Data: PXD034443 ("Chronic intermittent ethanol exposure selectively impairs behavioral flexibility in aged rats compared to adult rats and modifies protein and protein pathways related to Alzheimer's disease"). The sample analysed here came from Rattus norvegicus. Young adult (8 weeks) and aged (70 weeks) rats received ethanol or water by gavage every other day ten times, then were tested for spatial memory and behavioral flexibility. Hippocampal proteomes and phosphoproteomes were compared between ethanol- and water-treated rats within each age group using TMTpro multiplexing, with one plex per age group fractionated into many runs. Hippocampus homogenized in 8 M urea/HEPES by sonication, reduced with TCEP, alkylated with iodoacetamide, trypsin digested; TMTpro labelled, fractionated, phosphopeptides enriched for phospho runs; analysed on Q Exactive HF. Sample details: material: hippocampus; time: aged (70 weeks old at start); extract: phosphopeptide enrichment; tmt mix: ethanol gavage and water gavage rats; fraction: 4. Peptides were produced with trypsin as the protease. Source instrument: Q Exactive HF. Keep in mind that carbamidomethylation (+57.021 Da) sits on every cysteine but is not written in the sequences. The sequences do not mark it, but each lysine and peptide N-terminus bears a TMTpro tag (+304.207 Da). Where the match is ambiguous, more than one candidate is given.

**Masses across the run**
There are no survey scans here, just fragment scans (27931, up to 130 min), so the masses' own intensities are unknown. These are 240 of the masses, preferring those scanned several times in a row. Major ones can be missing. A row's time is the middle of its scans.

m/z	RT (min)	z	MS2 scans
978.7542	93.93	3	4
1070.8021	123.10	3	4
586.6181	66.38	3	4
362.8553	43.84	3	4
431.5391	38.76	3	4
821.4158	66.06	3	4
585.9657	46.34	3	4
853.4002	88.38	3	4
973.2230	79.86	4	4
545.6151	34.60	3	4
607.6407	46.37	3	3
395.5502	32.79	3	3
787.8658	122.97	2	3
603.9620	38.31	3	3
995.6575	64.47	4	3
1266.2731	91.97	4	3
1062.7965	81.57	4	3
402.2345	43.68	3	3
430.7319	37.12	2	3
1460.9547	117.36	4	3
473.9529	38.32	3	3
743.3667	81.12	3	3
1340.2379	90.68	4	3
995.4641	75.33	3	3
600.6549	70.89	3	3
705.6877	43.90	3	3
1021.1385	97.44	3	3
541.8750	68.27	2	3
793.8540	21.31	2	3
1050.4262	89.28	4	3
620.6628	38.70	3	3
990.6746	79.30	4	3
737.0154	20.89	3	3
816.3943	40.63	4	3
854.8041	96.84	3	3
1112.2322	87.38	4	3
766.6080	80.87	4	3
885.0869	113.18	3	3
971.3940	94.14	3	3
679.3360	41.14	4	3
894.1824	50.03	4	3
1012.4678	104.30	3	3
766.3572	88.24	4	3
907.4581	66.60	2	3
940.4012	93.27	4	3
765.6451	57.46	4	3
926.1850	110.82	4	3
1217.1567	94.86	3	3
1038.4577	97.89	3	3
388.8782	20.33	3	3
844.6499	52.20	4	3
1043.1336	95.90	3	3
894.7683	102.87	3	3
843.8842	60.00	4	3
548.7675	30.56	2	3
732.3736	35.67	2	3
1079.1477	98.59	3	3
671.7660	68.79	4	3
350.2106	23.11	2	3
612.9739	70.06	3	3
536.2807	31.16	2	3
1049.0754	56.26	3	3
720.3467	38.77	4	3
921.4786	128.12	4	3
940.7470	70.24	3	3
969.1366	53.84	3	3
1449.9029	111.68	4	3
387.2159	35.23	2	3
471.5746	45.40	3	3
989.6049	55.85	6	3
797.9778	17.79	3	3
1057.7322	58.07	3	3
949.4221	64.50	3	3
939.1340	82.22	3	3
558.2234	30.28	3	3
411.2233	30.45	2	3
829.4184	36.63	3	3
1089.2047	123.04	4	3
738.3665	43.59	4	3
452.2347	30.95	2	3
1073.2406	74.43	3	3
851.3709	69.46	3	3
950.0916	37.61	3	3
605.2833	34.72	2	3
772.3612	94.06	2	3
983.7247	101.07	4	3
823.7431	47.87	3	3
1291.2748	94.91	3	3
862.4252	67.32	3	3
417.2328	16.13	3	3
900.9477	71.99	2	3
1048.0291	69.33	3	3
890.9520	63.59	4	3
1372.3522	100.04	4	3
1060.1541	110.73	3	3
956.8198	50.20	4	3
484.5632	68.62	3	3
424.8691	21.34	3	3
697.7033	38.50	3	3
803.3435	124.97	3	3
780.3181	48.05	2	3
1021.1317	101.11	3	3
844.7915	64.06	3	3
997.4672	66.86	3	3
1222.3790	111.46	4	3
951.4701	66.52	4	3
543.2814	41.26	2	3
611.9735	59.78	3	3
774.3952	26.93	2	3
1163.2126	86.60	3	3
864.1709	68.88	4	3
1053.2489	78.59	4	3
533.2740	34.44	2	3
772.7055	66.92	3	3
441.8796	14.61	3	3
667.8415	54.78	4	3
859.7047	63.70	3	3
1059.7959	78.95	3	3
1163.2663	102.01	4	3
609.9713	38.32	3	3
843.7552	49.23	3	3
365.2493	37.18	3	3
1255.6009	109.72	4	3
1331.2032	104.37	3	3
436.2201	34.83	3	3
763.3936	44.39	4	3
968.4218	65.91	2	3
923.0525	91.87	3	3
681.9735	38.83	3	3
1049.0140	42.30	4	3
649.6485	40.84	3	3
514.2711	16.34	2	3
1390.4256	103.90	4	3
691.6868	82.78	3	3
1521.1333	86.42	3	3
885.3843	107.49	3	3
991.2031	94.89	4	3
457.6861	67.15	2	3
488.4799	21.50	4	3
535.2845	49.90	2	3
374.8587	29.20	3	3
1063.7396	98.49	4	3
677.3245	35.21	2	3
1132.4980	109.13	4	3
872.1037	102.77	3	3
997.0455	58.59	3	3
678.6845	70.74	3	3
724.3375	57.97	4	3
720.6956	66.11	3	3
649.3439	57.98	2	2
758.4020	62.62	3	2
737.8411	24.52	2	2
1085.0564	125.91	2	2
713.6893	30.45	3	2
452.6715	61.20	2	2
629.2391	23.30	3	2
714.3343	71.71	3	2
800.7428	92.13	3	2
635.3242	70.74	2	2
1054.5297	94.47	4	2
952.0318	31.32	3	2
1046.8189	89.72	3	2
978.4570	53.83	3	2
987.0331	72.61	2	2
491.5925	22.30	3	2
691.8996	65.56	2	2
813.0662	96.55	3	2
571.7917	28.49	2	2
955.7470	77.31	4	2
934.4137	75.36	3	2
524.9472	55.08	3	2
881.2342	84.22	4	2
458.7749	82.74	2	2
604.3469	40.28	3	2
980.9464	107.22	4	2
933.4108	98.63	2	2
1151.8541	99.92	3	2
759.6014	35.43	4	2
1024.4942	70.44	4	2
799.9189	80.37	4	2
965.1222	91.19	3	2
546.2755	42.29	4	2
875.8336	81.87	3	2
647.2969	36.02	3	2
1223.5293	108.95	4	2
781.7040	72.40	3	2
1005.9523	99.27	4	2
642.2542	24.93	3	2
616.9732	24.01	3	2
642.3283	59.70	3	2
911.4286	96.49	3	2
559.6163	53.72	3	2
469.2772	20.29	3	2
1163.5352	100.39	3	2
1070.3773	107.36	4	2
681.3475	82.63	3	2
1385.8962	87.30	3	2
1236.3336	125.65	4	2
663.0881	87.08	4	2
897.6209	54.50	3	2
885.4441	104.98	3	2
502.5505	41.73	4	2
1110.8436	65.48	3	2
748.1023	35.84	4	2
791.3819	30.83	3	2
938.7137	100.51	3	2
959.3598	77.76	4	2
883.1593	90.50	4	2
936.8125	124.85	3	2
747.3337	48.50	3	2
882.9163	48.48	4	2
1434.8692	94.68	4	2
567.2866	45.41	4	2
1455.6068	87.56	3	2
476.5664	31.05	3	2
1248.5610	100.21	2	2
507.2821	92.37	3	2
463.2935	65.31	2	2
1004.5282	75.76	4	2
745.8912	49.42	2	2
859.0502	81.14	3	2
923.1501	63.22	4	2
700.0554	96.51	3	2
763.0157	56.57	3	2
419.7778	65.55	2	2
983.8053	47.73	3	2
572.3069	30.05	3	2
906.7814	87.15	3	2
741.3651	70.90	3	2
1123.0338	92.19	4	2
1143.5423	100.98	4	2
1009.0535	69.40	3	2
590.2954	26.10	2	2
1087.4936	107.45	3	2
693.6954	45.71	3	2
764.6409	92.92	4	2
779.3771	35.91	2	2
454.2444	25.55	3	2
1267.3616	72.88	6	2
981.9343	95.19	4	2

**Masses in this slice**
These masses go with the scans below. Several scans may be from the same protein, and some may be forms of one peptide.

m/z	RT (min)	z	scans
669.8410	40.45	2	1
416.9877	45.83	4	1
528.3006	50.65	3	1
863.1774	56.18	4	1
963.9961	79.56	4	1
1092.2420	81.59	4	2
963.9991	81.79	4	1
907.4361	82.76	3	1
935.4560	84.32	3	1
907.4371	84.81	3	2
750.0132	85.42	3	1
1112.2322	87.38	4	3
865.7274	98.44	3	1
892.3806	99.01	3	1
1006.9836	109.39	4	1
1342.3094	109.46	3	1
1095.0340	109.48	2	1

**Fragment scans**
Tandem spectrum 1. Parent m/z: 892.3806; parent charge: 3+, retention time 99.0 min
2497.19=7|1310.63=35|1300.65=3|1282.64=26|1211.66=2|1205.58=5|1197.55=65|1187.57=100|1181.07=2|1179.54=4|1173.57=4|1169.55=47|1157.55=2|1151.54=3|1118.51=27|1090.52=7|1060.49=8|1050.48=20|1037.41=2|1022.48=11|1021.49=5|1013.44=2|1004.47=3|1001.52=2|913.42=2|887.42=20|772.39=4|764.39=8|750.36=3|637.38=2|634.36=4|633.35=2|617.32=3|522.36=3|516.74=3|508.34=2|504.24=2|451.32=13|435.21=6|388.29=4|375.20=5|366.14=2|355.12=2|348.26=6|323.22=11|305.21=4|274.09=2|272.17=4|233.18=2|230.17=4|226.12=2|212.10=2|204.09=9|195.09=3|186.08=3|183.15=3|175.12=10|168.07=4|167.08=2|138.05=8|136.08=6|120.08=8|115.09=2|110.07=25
Interpreted peaks: 175.12 (y1), 375.20 (y3), 504.24 (y4), 617.32 (y5), 764.39 (y6), 1021.49 (y8), 772.39 (b5), 887.42 (b6), 1004.47 (y8-NH3), 1090.52 (y9-H3PO4), 1187.57 (y10-H3PO4), 1300.65 (y11-H3PO4), 435.21 (b6-H2O²⁺), 110.07 (imm H), 120.08 (imm F), 136.08 (imm Y), 305.21 (cleaved tag)
Match: HGASDDY[Phospho]FIPS[Phospho]QEFLEAER (0.55); or HGAS[Phospho]DDYFIPS[Phospho]QEFLEAER (0.40)
These differ only in where the modification sits.
Protein: SPARC-like protein 1 (Sparcl1, P24054)

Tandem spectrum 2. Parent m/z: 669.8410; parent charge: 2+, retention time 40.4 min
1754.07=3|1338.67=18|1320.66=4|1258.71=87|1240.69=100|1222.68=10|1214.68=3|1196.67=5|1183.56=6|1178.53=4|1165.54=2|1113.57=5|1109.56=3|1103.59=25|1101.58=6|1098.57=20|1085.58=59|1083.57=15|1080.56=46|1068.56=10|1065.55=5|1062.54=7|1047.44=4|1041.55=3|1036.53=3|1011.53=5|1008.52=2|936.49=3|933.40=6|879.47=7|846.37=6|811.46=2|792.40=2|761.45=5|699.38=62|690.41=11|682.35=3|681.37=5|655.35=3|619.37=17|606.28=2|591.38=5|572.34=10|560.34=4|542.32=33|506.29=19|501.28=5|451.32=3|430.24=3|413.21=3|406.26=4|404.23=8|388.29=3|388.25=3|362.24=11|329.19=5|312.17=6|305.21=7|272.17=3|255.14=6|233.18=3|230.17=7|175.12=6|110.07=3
Interpreted peaks: 175.12 (y1), 272.17 (y2), 329.19 (y3), 430.24 (y4), 501.28 (y5), 699.38 (y7), 362.24 (b1), 255.14 (y2-NH3), 312.17 (y3-NH3), 413.21 (y4-NH3), 681.37 (y7-H2O), 682.35 (y7-NH3), 879.47 (y9-H3PO4), 542.32 (b3-H3PO4), 811.46 (b6-H3PO4), 1338.67 (prec), 305.21 (cleaved tag)
Match: GPT[Phospho]PTATGPR (0.99)
Protein: MAP7 domain-containing protein 1 (Map7d1, A0A8I5ZM56)

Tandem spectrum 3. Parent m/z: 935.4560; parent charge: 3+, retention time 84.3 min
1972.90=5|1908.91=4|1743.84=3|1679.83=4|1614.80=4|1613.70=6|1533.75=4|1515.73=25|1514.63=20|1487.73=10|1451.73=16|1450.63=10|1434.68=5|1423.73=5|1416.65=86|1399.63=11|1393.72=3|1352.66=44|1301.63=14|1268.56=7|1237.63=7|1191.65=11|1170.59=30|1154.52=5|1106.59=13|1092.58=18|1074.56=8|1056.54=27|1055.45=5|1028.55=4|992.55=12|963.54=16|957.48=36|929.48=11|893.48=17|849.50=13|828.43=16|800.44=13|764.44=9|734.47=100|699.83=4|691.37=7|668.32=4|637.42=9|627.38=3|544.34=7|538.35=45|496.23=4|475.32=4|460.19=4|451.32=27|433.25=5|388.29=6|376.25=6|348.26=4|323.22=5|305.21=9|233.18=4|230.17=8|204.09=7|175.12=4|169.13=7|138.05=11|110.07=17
Interpreted peaks: 451.32 (y1), 538.35 (y2), 637.42 (y3), 734.47 (y4), 849.50 (y5), 963.54 (y6), 1092.58 (y7), 1191.65 (y8), 376.25 (b1), 475.32 (b2), 1055.45 (b6), 1154.52 (b7), 1268.56 (b8), 1514.63 (b10), 1613.70 (b11), 1074.56 (y7-H2O), 544.34 (b3-H3PO4), 691.37 (b4-H3PO4), 828.43 (b5-H3PO4), 957.48 (b6-H3PO4), 1056.54 (b7-H3PO4), 1170.59 (b8-H3PO4), 1301.63 (b9-H3PO4), 1416.65 (b10-H3PO4), 1450.63 (b10-CH4SO), 1515.73 (b11-H3PO4), 1614.80 (b12-H3PO4), 1743.84 (b13-H3PO4), 1972.90 (b15-H3PO4), 348.26 (a1), 460.19 (internal VNMD), 110.07 (imm H), 305.21 (cleaved tag)
Match: AVS[Phospho]M[Oxidation]HEVNMDVVENDPVSK (0.99)
Protein: Sodium/calcium exchanger 1 (Slc8a1, Q01728)

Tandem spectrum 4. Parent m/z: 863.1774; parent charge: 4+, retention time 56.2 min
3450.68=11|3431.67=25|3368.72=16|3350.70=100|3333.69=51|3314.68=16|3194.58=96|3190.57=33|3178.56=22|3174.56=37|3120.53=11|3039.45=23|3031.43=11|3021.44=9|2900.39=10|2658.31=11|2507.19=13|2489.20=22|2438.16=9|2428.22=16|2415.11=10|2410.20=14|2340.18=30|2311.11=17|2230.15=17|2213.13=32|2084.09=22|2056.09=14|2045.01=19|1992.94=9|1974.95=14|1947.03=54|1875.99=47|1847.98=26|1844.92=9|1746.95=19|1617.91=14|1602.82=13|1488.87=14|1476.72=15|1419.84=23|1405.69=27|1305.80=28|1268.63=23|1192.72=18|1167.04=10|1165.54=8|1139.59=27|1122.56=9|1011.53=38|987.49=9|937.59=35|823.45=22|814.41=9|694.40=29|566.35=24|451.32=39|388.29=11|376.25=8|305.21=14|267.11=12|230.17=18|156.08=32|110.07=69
Interpreted peaks: 451.32 (y1), 566.35 (y2), 694.40 (y3), 823.45 (y4), 1011.53 (y6), 1139.59 (y7), 1268.63 (y8), 1405.69 (y9), 1476.72 (y10), 376.25 (b1), 937.59 (b3), 1192.72 (b6), 1305.80 (b7), 1419.84 (b8), 1844.92 (b11), 987.49 (b12²⁺), 2045.01 (b13), 2311.11 (b15), 1122.56 (y7-NH3), 2415.11 (y19-H3PO4), 1488.87 (b9-H3PO4), 1617.91 (b10-H3PO4), 1746.95 (b11-H3PO4), 1875.99 (b12-H3PO4), 1947.03 (b13-H3PO4), 2084.09 (b14-H3PO4), 2213.13 (b15-H3PO4), 2428.22 (b17-H3PO4), 2658.31 (b19-H3PO4), 267.11 (internal HE), 110.07 (imm H), 305.21 (cleaved tag)
Match: AEKPSALNS[Phospho]EEEAHEQSTEQDK (0.99)
Protein: SPARC-like protein 1 (Sparcl1, P24054)

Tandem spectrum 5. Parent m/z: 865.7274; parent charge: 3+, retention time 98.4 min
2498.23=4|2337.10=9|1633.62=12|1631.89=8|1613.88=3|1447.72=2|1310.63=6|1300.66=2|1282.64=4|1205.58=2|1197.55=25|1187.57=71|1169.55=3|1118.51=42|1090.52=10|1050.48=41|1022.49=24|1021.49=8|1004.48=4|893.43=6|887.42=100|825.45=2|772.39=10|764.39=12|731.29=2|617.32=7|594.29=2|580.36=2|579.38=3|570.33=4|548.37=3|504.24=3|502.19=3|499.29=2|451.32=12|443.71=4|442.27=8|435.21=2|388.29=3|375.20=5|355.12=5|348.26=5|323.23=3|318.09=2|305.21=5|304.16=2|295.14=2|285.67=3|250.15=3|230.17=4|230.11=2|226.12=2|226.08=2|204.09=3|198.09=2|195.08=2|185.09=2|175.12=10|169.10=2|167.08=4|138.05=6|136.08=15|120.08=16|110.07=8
Interpreted peaks: 175.12 (y1), 304.16 (y2), 375.20 (y3), 504.24 (y4), 617.32 (y5), 764.39 (y6), 893.43 (y7), 1021.49 (y8), 442.27 (b1), 499.29 (b2), 250.15 (b2²⁺), 570.33 (b3), 285.67 (b3²⁺), 772.39 (b5), 887.42 (b6), 1050.48 (b7), 1197.55 (b8), 1310.63 (b9), 1004.48 (y8-NH3), 1090.52 (y9-H3PO4), 1187.57 (y10-H3PO4), 594.29 (y10-H3PO4²⁺), 1300.66 (y11-H3PO4), 1447.72 (y12-H3PO4), 435.21 (b6-H2O²⁺), 1022.49 (a7), 1169.55 (a8), 1282.64 (a9), 318.09 (internal SDD), 110.07 (imm H), 120.08 (imm F), 136.08 (imm Y), 305.21 (cleaved tag)
Match: HGASDDYFIPS[Phospho]QEFLEAER (0.99)
Protein: SPARC-like protein 1 (Sparcl1, P24054)

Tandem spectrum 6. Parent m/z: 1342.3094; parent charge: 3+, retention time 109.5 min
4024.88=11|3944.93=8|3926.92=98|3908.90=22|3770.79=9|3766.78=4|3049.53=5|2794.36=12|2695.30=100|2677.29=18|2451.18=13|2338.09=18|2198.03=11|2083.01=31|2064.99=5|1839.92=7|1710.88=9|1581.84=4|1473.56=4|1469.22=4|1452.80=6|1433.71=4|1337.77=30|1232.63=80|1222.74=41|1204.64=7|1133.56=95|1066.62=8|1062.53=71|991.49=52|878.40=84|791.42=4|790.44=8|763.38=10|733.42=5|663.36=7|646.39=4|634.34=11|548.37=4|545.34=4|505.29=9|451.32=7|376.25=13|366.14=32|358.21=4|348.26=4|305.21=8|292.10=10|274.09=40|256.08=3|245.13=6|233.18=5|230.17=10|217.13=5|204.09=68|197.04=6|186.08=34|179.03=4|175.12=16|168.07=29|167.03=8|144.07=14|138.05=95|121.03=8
Interpreted peaks: 175.12 (y1), 545.34 (y5), 646.39 (y6), 733.42 (y7), 790.44 (y8), 1222.74 (y9), 1337.77 (y10), 1452.80 (y11), 1581.84 (y12), 791.42 (y12²⁺), 1710.88 (y13), 1839.92 (y14), 2083.01 (y16), 2198.03 (y17), 376.25 (b1), 505.29 (b2), 634.34 (b3), 763.38 (b4), 878.40 (b5), 991.49 (b6), 1062.53 (b7), 1133.56 (b8), 1232.63 (b9), 358.21 (y7-H2O²⁺), 2064.99 (y16-H2O), 2338.09 (y19-H3PO4), 2451.18 (y20-H3PO4), 2695.30 (y22-H3PO4), 2794.36 (y23-H3PO4), 3049.53 (y26-H3PO4), 348.26 (a1), 1204.64 (a9), 4024.88 (prec), 217.13 (internal PF-CO), 245.13 (internal PF), 663.36 (internal DDK), 305.21 (cleaved tag)
Match: AEEEDLAAVPFLAS[Phospho]DNEEEEDDKGSTGSLIR (0.99)
Protein: E3 ubiquitin-protein ligase HERC2 (Herc2, A0A0G2JUC9)

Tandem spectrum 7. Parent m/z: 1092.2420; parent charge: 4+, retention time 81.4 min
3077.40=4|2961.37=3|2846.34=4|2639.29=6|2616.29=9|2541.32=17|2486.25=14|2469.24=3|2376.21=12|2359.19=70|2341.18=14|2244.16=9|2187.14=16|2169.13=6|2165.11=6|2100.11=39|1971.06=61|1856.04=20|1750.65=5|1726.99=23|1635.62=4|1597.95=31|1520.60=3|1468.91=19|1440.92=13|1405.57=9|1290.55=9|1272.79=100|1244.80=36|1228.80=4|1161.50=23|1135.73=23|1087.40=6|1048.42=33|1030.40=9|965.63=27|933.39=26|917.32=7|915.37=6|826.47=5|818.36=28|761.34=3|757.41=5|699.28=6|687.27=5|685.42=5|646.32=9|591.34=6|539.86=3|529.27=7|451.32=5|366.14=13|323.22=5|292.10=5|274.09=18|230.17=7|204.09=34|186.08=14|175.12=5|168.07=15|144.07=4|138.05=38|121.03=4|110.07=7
Interpreted peaks: 646.32 (y5), 761.34 (y6), 818.36 (y7), 933.39 (y8), 1048.42 (y9), 1161.50 (y10), 1290.55 (y11), 1405.57 (y12), 1520.60 (y13), 1635.62 (y14), 1750.65 (y15), 965.63 (b3), 539.86 (b4²⁺), 1135.73 (b5), 1272.79 (b6), 685.42 (b7²⁺), 1468.91 (b8), 1597.95 (b9), 1726.99 (b10), 1856.04 (b11), 1971.06 (b12), 2100.11 (b13), 2187.14 (b14), 2244.16 (b15), 2359.19 (b16), 2616.29 (b18), 2846.34 (b20), 2961.37 (b21), 1030.40 (y9-H2O), 2169.13 (b14-H2O), 2341.18 (b16-H2O), 2469.24 (b17-H2O), 1244.80 (a6), 1440.92 (a8), 699.28 (internal PVEEED), 110.07 (imm H)
Match: LKDLGHPVEEEDESGDQEDDDDELDDGDRDQDI (0.99)
Protein: General vesicular transport factor p115 (Uso1, P41542)

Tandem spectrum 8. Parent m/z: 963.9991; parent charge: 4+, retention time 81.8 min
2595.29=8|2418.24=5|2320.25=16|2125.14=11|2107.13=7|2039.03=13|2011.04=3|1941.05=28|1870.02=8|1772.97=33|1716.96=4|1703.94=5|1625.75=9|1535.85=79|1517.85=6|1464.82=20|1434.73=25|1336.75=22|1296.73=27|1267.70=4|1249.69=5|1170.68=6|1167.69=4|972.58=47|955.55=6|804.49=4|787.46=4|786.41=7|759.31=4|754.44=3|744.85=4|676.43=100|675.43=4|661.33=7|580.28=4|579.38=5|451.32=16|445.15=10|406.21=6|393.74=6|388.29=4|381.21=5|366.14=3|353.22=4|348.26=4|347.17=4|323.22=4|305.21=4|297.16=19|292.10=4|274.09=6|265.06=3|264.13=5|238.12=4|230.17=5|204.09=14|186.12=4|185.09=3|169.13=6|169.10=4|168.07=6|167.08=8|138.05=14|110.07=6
Interpreted peaks: 451.32 (y1), 579.38 (y2), 676.43 (y3), 804.49 (y4), 972.58 (y6), 1170.68 (y8), 1434.73 (y10), 1167.69 (b5), 1296.73 (b6), 1464.82 (b8), 1535.85 (b9), 1703.94 (b11), 2039.03 (b14), 787.46 (y4-NH3), 955.55 (y6-NH3), 1336.75 (y10-H3PO4), 1716.96 (y14-H3PO4), 1517.85 (b9-H2O), 1772.97 (b12-H3PO4), 1870.02 (b13-H3PO4), 1941.05 (b14-H3PO4), 2125.14 (b16-H3PO4), 2011.04 (a14), 167.08 (internal PS-H2O), 169.10 (internal PA), 185.09 (internal PS), 265.06 (internal S[Phospho]P), 297.16 (internal PAQ), 381.21 (internal PSPV), 305.21 (cleaved tag)
Match: TAEEKEPAAPAS[Phospho]PAPSPVPS[Phospho]PTPAQPQK (0.95)
Protein: MAP7 domain-containing protein 1 (Map7d1, A0A8I5ZM56)

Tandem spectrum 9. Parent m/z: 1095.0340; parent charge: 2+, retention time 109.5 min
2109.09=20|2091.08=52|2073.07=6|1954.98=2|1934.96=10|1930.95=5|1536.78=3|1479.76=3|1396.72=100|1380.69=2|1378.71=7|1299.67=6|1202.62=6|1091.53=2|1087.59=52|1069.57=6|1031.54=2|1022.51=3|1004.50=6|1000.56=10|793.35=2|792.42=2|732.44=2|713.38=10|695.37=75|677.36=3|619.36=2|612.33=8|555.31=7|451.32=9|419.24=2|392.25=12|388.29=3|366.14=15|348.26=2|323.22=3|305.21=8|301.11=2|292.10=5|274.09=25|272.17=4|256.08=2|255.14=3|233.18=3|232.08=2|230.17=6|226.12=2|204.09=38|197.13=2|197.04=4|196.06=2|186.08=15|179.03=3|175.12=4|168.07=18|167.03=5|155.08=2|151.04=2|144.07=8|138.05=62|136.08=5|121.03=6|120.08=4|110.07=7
Interpreted peaks: 175.12 (y1), 272.17 (y2), 419.24 (y3), 619.36 (y5), 732.44 (y6), 1000.56 (y9), 1087.59 (y10), 1202.62 (y11), 1299.67 (y12), 1396.72 (y13), 392.25 (b1), 555.31 (b2), 612.33 (b3), 793.35 (b4), 255.14 (y2-NH3), 1069.57 (y10-H2O), 1378.71 (y13-H2O), 1479.76 (y14-H3PO4), 1536.78 (y15-H3PO4), 695.37 (b4-H3PO4), 792.42 (b5-H3PO4), 1004.50 (b7-H3PO4), 1091.53 (b8-H3PO4), 155.08 (internal PG), 120.08 (imm F), 136.08 (imm Y), 305.21 (cleaved tag)
Match: SYGT[Phospho]PPDSPGNLLSFPR (0.99)
Protein: Phosphatidylinositol 5-phosphate 4-kinase type-2 beta (Pip4k2b, O88377)

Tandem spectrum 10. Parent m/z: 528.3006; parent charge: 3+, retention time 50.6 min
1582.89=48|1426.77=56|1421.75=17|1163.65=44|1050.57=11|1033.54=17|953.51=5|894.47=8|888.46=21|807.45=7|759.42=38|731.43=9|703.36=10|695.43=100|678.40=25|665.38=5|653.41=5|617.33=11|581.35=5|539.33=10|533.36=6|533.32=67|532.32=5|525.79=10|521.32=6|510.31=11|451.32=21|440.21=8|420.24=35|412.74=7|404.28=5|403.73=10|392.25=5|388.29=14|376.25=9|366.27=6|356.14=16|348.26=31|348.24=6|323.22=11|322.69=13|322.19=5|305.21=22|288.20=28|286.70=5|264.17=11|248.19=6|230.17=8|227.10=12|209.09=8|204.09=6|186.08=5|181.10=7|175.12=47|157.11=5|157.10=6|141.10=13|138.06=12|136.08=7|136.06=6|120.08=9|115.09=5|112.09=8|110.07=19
Interpreted peaks: 175.12 (y1), 264.17 (y4²⁺), 695.43 (y6), 412.74 (y7²⁺), 953.51 (y8), 1050.57 (y9), 525.79 (y9²⁺), 1163.65 (y10), 420.24 (b1), 533.32 (b2), 759.42 (b4), 888.46 (b5), 157.11 (y1-H2O), 510.31 (y4-NH3), 581.35 (y5-NH3), 678.40 (y6-NH3), 807.45 (y7-NH3), 403.73 (y7-H2O²⁺), 1033.54 (y9-NH3), 392.25 (a1), 731.43 (a4), 1582.89 (prec), 209.09 (internal PE-H2O), 227.10 (internal PE), 356.14 (internal PEE), 521.32 (internal PAPVR), 112.09 (imm R-NH3), 305.21 (cleaved tag)
Match: DLPEEPAPVRR (0.99)
Protein: Leucine-rich PPR motif-containing protein, mitochondrial (Lrpprc, Q5SGE0)

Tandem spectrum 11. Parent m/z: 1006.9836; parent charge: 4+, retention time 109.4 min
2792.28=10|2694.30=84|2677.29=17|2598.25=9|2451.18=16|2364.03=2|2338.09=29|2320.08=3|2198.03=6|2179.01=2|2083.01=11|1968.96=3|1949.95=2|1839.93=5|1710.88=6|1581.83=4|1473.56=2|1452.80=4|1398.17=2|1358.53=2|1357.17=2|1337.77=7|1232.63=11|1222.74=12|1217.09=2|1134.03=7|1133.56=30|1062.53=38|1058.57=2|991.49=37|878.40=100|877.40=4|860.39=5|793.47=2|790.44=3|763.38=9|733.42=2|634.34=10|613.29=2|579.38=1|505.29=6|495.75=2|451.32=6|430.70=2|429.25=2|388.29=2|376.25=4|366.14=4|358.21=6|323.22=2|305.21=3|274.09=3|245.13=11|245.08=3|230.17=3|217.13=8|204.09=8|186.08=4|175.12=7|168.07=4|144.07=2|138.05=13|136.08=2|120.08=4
Same neutral mass as scan 6, in a different charge state and at about the same time. The peaks in common include scan 6's y9, y10, y11, y12, y13, y14, y16 and y17.
Interpreted peaks: 175.12 (y1), 733.42 (y7), 790.44 (y8), 1222.74 (y9), 1337.77 (y10), 1452.80 (y11), 1581.83 (y12), 1710.88 (y13), 1839.93 (y14), 1968.96 (y15), 2083.01 (y16), 2198.03 (y17), 376.25 (b1), 505.29 (b2), 634.34 (b3), 763.38 (b4), 878.40 (b5), 991.49 (b6), 1062.53 (b7), 1133.56 (b8), 1232.63 (b9), 358.21 (y7-H2O²⁺), 1134.03 (y18-H3PO4²⁺), 2338.09 (y19-H3PO4), 2451.18 (y20-H3PO4), 2598.25 (y21-H3PO4), 860.39 (b5-H2O), 217.13 (internal PF-CO), 245.08 (internal ED), 245.13 (internal PF), 429.25 (internal PFLA), 120.08 (imm F), 305.21 (cleaved tag)
Match: AEEEDLAAVPFLAS[Phospho]DNEEEEDDKGSTGSLIR (0.99)
Protein: E3 ubiquitin-protein ligase HERC2 (Herc2, A0A0G2JUC9)

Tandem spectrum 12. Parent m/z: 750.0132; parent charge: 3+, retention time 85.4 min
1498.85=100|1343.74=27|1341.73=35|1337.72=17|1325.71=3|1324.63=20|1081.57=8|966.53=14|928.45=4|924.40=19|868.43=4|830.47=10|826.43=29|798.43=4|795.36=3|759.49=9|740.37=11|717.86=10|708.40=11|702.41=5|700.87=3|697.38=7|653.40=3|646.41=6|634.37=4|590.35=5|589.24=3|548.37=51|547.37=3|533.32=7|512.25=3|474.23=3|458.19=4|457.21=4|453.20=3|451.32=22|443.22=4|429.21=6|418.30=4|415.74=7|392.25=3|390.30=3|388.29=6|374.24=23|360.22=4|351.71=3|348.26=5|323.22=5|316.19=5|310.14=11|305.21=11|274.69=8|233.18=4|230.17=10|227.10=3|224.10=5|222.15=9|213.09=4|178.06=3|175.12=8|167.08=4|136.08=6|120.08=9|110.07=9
Interpreted peaks: 451.32 (y1), 548.37 (y2), 274.69 (y2²⁺), 708.40 (y3), 868.43 (y4), 1324.63 (y8), 795.36 (b4), 924.40 (b5), 697.38 (b4-H3PO4), 826.43 (b5-H3PO4), 310.14 (internal PPD), 453.20 (internal PPEE), 457.21 (internal PPDF), 120.08 (imm F), 305.21 (cleaved tag)
Match: S[Phospho]PPEEPPDFCCPK (0.99)
Protein: NF-kappa-B essential modulator (Ikbkg, Q6TMG5)
Likely co-fragmented peptide: IDIIPNPQER/2 at m/z 749.93, with 175.12 (y1), 533.32 (b2), 646.41 (b3), 740.37 (y6), 759.49 (b4), 966.53 (y8), 1081.57 (y9)

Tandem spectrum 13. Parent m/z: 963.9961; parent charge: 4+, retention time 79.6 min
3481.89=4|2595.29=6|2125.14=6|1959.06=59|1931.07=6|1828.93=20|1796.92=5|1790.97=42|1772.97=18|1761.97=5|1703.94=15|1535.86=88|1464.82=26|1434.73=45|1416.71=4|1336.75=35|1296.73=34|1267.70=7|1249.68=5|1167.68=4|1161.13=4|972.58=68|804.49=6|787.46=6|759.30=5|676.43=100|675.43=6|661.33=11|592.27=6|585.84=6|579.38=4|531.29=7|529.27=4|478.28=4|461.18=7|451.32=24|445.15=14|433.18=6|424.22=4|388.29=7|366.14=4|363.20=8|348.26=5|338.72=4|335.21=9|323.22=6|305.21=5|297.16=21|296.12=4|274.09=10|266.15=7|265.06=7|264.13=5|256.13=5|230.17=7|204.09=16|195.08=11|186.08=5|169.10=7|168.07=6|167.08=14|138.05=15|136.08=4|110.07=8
Same precursor as scan 8, but 2 min earlier. A modification may sit on another residue here, which would move the fragments between the two sites. Shared peaks include that scan's b9, b11, y1, y2, y3, y4, y6 and y10.
Interpreted peaks: 451.32 (y1), 579.38 (y2), 676.43 (y3), 338.72 (y3²⁺), 804.49 (y4), 972.58 (y6), 585.84 (y8²⁺), 1434.73 (y10), 1167.68 (b5), 1296.73 (b6), 1464.82 (b8), 1535.86 (b9), 1703.94 (b11), 1790.97 (b12), 1959.06 (b14), 787.46 (y4-NH3), 478.28 (y6-NH3²⁺), 1336.75 (y10-H3PO4), 1416.71 (y10-H2O), 1796.92 (y14-H3PO4), 1772.97 (b12-H2O), 2125.14 (b16-H3PO4), 1161.13 (b18-H3PO4²⁺), 1931.07 (a14), 169.10 (internal PA), 256.13 (internal PAS), 265.06 (internal PS[Phospho]), 266.15 (internal PAP), 297.16 (internal PAQ), 424.22 (internal PASPA), 461.18 (internal PS[Phospho]PV), 305.21 (cleaved tag)
Match: TAEEKEPAAPASPAPS[Phospho]PVPS[Phospho]PTPAQPQK (0.90); or TAEEKEPAAPASPAPS[Phospho]PVPSPT[Phospho]PAQPQK (0.10)
These differ only in where the modification sits.
Protein: MAP7 domain-containing protein 1 (Map7d1, A0A8I5ZM56)

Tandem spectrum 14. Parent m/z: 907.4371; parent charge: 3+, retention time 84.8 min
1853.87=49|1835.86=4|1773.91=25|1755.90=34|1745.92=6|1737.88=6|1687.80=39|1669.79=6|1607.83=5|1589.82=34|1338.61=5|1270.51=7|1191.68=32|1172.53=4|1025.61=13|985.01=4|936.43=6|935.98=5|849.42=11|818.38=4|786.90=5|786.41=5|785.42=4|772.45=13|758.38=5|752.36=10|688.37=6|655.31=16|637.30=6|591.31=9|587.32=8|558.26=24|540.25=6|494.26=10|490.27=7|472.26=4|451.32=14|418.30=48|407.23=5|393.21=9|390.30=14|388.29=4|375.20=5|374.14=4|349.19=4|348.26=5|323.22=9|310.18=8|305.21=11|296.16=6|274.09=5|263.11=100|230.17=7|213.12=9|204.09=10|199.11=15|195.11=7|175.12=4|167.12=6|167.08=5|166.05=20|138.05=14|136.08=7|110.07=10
Interpreted peaks: 166.05 (y1), 263.11 (y2), 558.26 (y5), 655.31 (y6), 752.36 (y7), 849.42 (y8), 418.30 (b1), 772.45 (b4), 1025.61 (b6), 758.38 (b10²⁺), 1687.80 (b12), 199.11 (y2-CH4SO), 494.26 (y5-CH4SO), 540.25 (y5-H2O), 591.31 (y6-CH4SO), 637.30 (y6-H2O), 688.37 (y7-CH4SO), 785.42 (y8-CH4SO), 1191.68 (b8-H3PO4), 1589.82 (b12-H3PO4), 1669.79 (b12-H2O), 1773.91 (b14-H3PO4), 1853.87 (b14-H2O), 935.98 (b15-H3PO4²⁺), 390.30 (a1), 167.12 (internal PP-CO), 195.11 (internal PP), 296.16 (internal PPT), 393.21 (internal PPPT), 490.27 (internal PPPPT), 587.32 (internal PPPPPT), 305.21 (cleaved tag)
Match: IPQEPRPS[Phospho]PEGDPSPPPPPTPM[Oxidation] (0.98)
Protein: MAP7 domain-containing protein 1 (Map7d1, A0A8I5ZM56)

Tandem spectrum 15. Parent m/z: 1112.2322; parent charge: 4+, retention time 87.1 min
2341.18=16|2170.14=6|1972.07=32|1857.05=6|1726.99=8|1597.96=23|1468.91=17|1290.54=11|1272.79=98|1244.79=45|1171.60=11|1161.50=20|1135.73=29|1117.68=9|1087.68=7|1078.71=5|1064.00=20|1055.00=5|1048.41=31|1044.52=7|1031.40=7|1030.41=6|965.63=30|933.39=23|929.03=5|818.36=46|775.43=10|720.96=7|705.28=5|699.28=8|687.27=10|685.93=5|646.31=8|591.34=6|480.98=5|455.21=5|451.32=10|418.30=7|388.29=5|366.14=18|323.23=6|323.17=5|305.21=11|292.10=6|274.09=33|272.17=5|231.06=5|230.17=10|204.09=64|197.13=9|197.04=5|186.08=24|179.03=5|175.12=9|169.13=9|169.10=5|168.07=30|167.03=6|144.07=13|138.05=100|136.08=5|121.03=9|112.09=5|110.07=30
Relative to scan 7, this peptide measures about 79.96 Da heavier. Recurring here: scan 7's b9, b10, y5, y7, y8, y9, y10 and y11.
Interpreted peaks: 646.31 (y5), 818.36 (y7), 933.39 (y8), 1048.41 (y9), 1161.50 (y10), 1290.54 (y11), 418.30 (b1), 965.63 (b3), 1078.71 (b4), 1135.73 (b5), 1272.79 (b6), 1468.91 (b8), 1597.96 (b9), 1726.99 (b10), 1030.41 (y9-H2O), 1031.40 (y9-NH3), 2341.18 (b16-H3PO4), 1244.79 (a6), 455.21 (internal PVEE), 699.28 (internal PVEEED), 110.07 (imm H), 112.09 (imm R-NH3), 305.21 (cleaved tag)
Match: LKDLGHPVEEEDES[Phospho]GDQEDDDDELDDGDRDQDI (0.90)
Protein: General vesicular transport factor p115 (Uso1, P41542)

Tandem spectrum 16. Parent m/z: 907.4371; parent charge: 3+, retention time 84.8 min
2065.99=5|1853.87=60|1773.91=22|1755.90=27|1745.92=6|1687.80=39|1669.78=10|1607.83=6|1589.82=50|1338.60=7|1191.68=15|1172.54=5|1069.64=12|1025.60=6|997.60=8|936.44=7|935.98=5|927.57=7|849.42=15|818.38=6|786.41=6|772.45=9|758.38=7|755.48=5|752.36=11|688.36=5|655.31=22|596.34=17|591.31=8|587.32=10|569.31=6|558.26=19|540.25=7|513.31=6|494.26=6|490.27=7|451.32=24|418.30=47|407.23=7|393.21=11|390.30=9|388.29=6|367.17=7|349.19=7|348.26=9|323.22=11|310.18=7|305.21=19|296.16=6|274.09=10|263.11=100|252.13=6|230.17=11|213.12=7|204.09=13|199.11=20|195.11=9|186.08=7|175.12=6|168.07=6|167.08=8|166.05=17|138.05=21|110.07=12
The same precursor as scan 14 and at about the same time. Recurring here: scan 14's b10²⁺, b12, y1, y2, y5, y6, y7 and y8.
Interpreted peaks: 166.05 (y1), 263.11 (y2), 558.26 (y5), 655.31 (y6), 752.36 (y7), 849.42 (y8), 418.30 (b1), 772.45 (b4), 1025.60 (b6), 513.31 (b6²⁺), 758.38 (b10²⁺), 1687.80 (b12), 2065.99 (b16), 199.11 (y2-CH4SO), 494.26 (y5-CH4SO), 540.25 (y5-H2O), 591.31 (y6-CH4SO), 688.36 (y7-CH4SO), 1191.68 (b8-H3PO4), 596.34 (b8-H3PO4²⁺), 1589.82 (b12-H3PO4), 1669.78 (b12-H2O), 1773.91 (b14-H3PO4), 1853.87 (b14-H2O), 935.98 (b15-H3PO4²⁺), 390.30 (a1), 997.60 (a6), 195.11 (internal PP), 296.16 (internal PPT), 393.21 (internal PPPT), 490.27 (internal PPPPT), 587.32 (internal PPPPPT), 305.21 (cleaved tag)
Match: IPQEPRPS[Phospho]PEGDPSPPPPPTPM[Oxidation] (0.98)
Protein: MAP7 domain-containing protein 1 (Map7d1, A0A8I5ZM56)

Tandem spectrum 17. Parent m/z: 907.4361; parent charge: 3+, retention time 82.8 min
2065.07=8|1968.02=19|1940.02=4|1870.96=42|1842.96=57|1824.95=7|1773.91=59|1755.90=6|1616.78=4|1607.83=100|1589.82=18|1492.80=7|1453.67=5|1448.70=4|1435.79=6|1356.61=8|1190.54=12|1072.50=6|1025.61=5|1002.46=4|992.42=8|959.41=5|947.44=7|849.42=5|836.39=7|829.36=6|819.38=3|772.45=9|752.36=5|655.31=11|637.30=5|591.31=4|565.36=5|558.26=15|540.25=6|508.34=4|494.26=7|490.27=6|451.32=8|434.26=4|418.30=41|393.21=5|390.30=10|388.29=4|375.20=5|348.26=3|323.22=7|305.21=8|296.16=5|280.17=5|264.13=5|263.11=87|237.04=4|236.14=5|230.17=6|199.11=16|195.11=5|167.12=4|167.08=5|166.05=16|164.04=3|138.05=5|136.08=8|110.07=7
Same precursor as scan 14, but 2 min earlier. A modification may sit on another residue here, which would move the fragments between the two sites. The peaks in common include that scan's b4, b6, y1, y2, y5, y6, y7 and y8.
Interpreted peaks: 166.05 (y1), 263.11 (y2), 558.26 (y5), 655.31 (y6), 752.36 (y7), 849.42 (y8), 418.30 (b1), 772.45 (b4), 1025.61 (b6), 1435.79 (b10), 1492.80 (b11), 1607.83 (b12), 199.11 (y2-CH4SO), 494.26 (y5-CH4SO), 540.25 (y5-H2O), 591.31 (y6-CH4SO), 637.30 (y6-H2O), 1589.82 (b12-H2O), 1773.91 (b14-H3PO4), 1870.96 (b15-H3PO4), 1968.02 (b16-H3PO4), 2065.07 (b17-H3PO4), 390.30 (a1), 167.12 (internal PP-CO), 195.11 (internal PP), 296.16 (internal PPT), 393.21 (internal PPPT), 490.27 (internal PPPPT), 305.21 (cleaved tag)
Match: IPQEPRPSPEGDPS[Phospho]PPPPPTPM[Oxidation] (0.98)
Protein: MAP7 domain-containing protein 1 (Map7d1, A0A8I5ZM56)

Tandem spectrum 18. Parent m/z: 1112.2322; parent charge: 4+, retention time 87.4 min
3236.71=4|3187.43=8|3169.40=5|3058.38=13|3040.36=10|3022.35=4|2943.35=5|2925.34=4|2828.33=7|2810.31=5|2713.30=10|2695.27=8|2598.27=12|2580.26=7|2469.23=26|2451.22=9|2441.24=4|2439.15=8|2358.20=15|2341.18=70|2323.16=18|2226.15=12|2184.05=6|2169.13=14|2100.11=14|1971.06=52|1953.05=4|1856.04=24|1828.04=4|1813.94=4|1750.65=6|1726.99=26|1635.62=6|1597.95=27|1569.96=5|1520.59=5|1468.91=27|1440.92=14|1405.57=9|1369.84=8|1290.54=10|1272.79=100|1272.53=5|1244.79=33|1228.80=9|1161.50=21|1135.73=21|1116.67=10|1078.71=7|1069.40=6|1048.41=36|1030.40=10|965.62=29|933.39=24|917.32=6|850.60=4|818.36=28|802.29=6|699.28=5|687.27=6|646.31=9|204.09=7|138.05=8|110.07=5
The same precursor as scan 15 and at about the same time. Shared peaks include that scan's b9, b10, y5, y7, y8, y9, y10 and y11.
Interpreted peaks: 646.31 (y5), 818.36 (y7), 933.39 (y8), 1048.41 (y9), 1161.50 (y10), 1290.54 (y11), 1405.57 (y12), 1520.59 (y13), 1635.62 (y14), 1750.65 (y15), 850.60 (b2), 965.62 (b3), 1078.71 (b4), 1135.73 (b5), 1272.79 (b6), 1369.84 (b7), 1468.91 (b8), 1597.95 (b9), 1726.99 (b10), 1856.04 (b11), 1971.06 (b12), 2100.11 (b13), 2439.15 (b16), 1030.40 (y9-H2O), 1272.53 (y11-H2O), 1953.05 (b12-H2O), 2169.13 (b14-H3PO4), 2226.15 (b15-H3PO4), 2341.18 (b16-H3PO4), 2469.23 (b17-H3PO4), 2598.27 (b18-H3PO4), 2713.30 (b19-H3PO4), 2828.33 (b20-H3PO4), 2943.35 (b21-H3PO4), 3058.38 (b22-H3PO4), 3187.43 (b23-H3PO4), 1244.79 (a6), 1440.92 (a8), 1569.96 (a9), 1828.04 (a11), 699.28 (internal PVEEED), 110.07 (imm H)
Match: LKDLGHPVEEEDES[Phospho]GDQEDDDDELDDGDRDQDI (0.99)
Protein: General vesicular transport factor p115 (Uso1, P41542)

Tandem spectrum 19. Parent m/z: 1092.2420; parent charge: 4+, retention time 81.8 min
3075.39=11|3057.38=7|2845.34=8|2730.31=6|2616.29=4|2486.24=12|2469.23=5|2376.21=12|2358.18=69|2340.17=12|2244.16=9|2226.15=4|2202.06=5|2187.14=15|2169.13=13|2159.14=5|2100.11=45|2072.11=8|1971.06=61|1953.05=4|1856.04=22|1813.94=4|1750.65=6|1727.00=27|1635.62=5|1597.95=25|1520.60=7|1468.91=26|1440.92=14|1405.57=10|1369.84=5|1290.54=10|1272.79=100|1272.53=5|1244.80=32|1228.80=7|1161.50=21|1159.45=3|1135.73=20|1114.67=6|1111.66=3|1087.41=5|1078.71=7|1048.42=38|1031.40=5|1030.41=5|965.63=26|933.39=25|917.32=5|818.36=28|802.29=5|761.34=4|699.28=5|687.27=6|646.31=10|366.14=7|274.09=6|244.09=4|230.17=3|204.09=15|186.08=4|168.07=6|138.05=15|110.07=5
Same precursor as scan 7 and at about the same time. Shared peaks include that scan's y8, y9, y10, y11, y12, y13, y14 and y15.
Interpreted peaks: 646.31 (y5), 761.34 (y6), 818.36 (y7), 933.39 (y8), 1048.42 (y9), 1161.50 (y10), 1290.54 (y11), 1405.57 (y12), 1520.60 (y13), 1635.62 (y14), 1750.65 (y15), 965.63 (b3), 1078.71 (b4), 1135.73 (b5), 1272.79 (b6), 1369.84 (b7), 1468.91 (b8), 1597.95 (b9), 1727.00 (b10), 1856.04 (b11), 1971.06 (b12), 2100.11 (b13), 2187.14 (b14), 2244.16 (b15), 2616.29 (b18), 1030.41 (y9-H2O), 1031.40 (y9-NH3), 1272.53 (y11-H2O), 1953.05 (b12-H2O), 2169.13 (b14-H2O), 2226.15 (b15-H2O), 2469.23 (b17-H2O), 1244.80 (a6), 1440.92 (a8), 2072.11 (a13), 2159.14 (a14), 244.09 (internal DQ), 699.28 (internal PVEEED), 110.07 (imm H)
Match: LKDLGHPVEEEDESGDQEDDDDELDDGDRDQDI (0.99)
Protein: General vesicular transport factor p115 (Uso1, P41542)

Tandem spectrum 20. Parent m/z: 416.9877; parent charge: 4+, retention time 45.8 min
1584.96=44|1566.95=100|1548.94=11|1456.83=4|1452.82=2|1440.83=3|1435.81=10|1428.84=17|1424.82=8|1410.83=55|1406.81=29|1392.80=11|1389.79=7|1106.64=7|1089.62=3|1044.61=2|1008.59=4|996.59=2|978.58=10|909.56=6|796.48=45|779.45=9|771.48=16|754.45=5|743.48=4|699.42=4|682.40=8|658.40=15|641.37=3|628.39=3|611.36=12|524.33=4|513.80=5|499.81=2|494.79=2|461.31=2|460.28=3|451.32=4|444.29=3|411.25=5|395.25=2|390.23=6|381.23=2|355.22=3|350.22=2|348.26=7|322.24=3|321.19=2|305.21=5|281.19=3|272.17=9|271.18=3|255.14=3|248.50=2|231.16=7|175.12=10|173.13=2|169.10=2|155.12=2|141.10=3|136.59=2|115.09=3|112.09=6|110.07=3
Interpreted peaks: 175.12 (y1), 272.17 (y2), 136.59 (y2²⁺), 271.18 (y4²⁺), 628.39 (y5), 699.42 (y6), 350.22 (y6²⁺), 796.48 (y7), 909.56 (y8), 461.31 (b1), 231.16 (b1²⁺), 255.14 (y2-NH3), 411.25 (y3-NH3), 524.33 (y4-NH3), 611.36 (y5-NH3), 682.40 (y6-NH3), 779.45 (y7-NH3), 390.23 (y7-NH3²⁺), 978.58 (y9-H3PO4), 1106.64 (y10-H3PO4), 658.40 (b3-H3PO4), 771.48 (b4-H3PO4), 513.80 (b7-H3PO4²⁺), 112.09 (imm R-NH3), 305.21 (cleaved tag)
Match: RQS[Phospho]LPASIRPR (0.99)
Protein: MAP7 domain-containing protein 1 (Map7d1, A0A8I5ZM56)

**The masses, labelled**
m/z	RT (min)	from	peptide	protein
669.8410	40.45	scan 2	GPT[Phospho]PTATGPR	Map7d1
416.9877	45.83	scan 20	RQS[Phospho]LPASIRPR	Map7d1
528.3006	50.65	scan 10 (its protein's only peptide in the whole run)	DLPEEPAPVRR	Lrpprc (rests on one peptide)
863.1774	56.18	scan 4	AEKPSALNS[Phospho]EEEAHEQSTEQDK	Sparcl1
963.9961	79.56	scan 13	TAEEKEPAAPASPAPS[Phospho]PVPS[Phospho]PTPAQPQK (site uncertain)	Map7d1
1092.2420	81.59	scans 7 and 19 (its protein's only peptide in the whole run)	LKDLGHPVEEEDESGDQEDDDDELDDGDRDQDI	Uso1 (rests on one peptide)
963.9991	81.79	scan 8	TAEEKEPAAPAS[Phospho]PAPSPVPS[Phospho]PTPAQPQK	Map7d1
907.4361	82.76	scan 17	IPQEPRPSPEGDPS[Phospho]PPPPPTPM[Oxidation]	Map7d1
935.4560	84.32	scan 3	AVS[Phospho]M[Oxidation]HEVNMDVVENDPVSK	Slc8a1
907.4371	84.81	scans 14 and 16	IPQEPRPS[Phospho]PEGDPSPPPPPTPM[Oxidation]	Map7d1
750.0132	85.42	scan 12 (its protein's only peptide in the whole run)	S[Phospho]PPEEPPDFCCPK	Ikbkg (rests on one peptide)
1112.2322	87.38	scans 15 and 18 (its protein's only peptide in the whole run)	LKDLGHPVEEEDES[Phospho]GDQEDDDDELDDGDRDQDI	Uso1 (rests on one peptide)
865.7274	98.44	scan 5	HGASDDYFIPS[Phospho]QEFLEAER	Sparcl1
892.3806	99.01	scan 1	HGASDDY[Phospho]FIPS[Phospho]QEFLEAER (site uncertain)	Sparcl1
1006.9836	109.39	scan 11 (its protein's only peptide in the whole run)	AEEEDLAAVPFLAS[Phospho]DNEEEEDDKGSTGSLIR	Herc2 (rests on one peptide)
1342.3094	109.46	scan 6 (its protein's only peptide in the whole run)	AEEEDLAAVPFLAS[Phospho]DNEEEEDDKGSTGSLIR	Herc2 (rests on one peptide)
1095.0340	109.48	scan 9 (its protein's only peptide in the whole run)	SYGT[Phospho]PPDSPGNLLSFPR	Pip4k2b (rests on one peptide)

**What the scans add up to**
- Scans 1, 4 and 5: 2 peptides of SPARC-like protein 1 (Sparcl1, P24054). These scans cover residues 60-81 and 330-348 of its 634 residues.
- Scans 2, 8, 13, 14, 16, 17 and 20: 4 peptides of MAP7 domain-containing protein 1 (Map7d1, A0A8I5ZM56). These scans cover residues 21-42, 97-106, 442-452 and 533-560 of its 849 residues.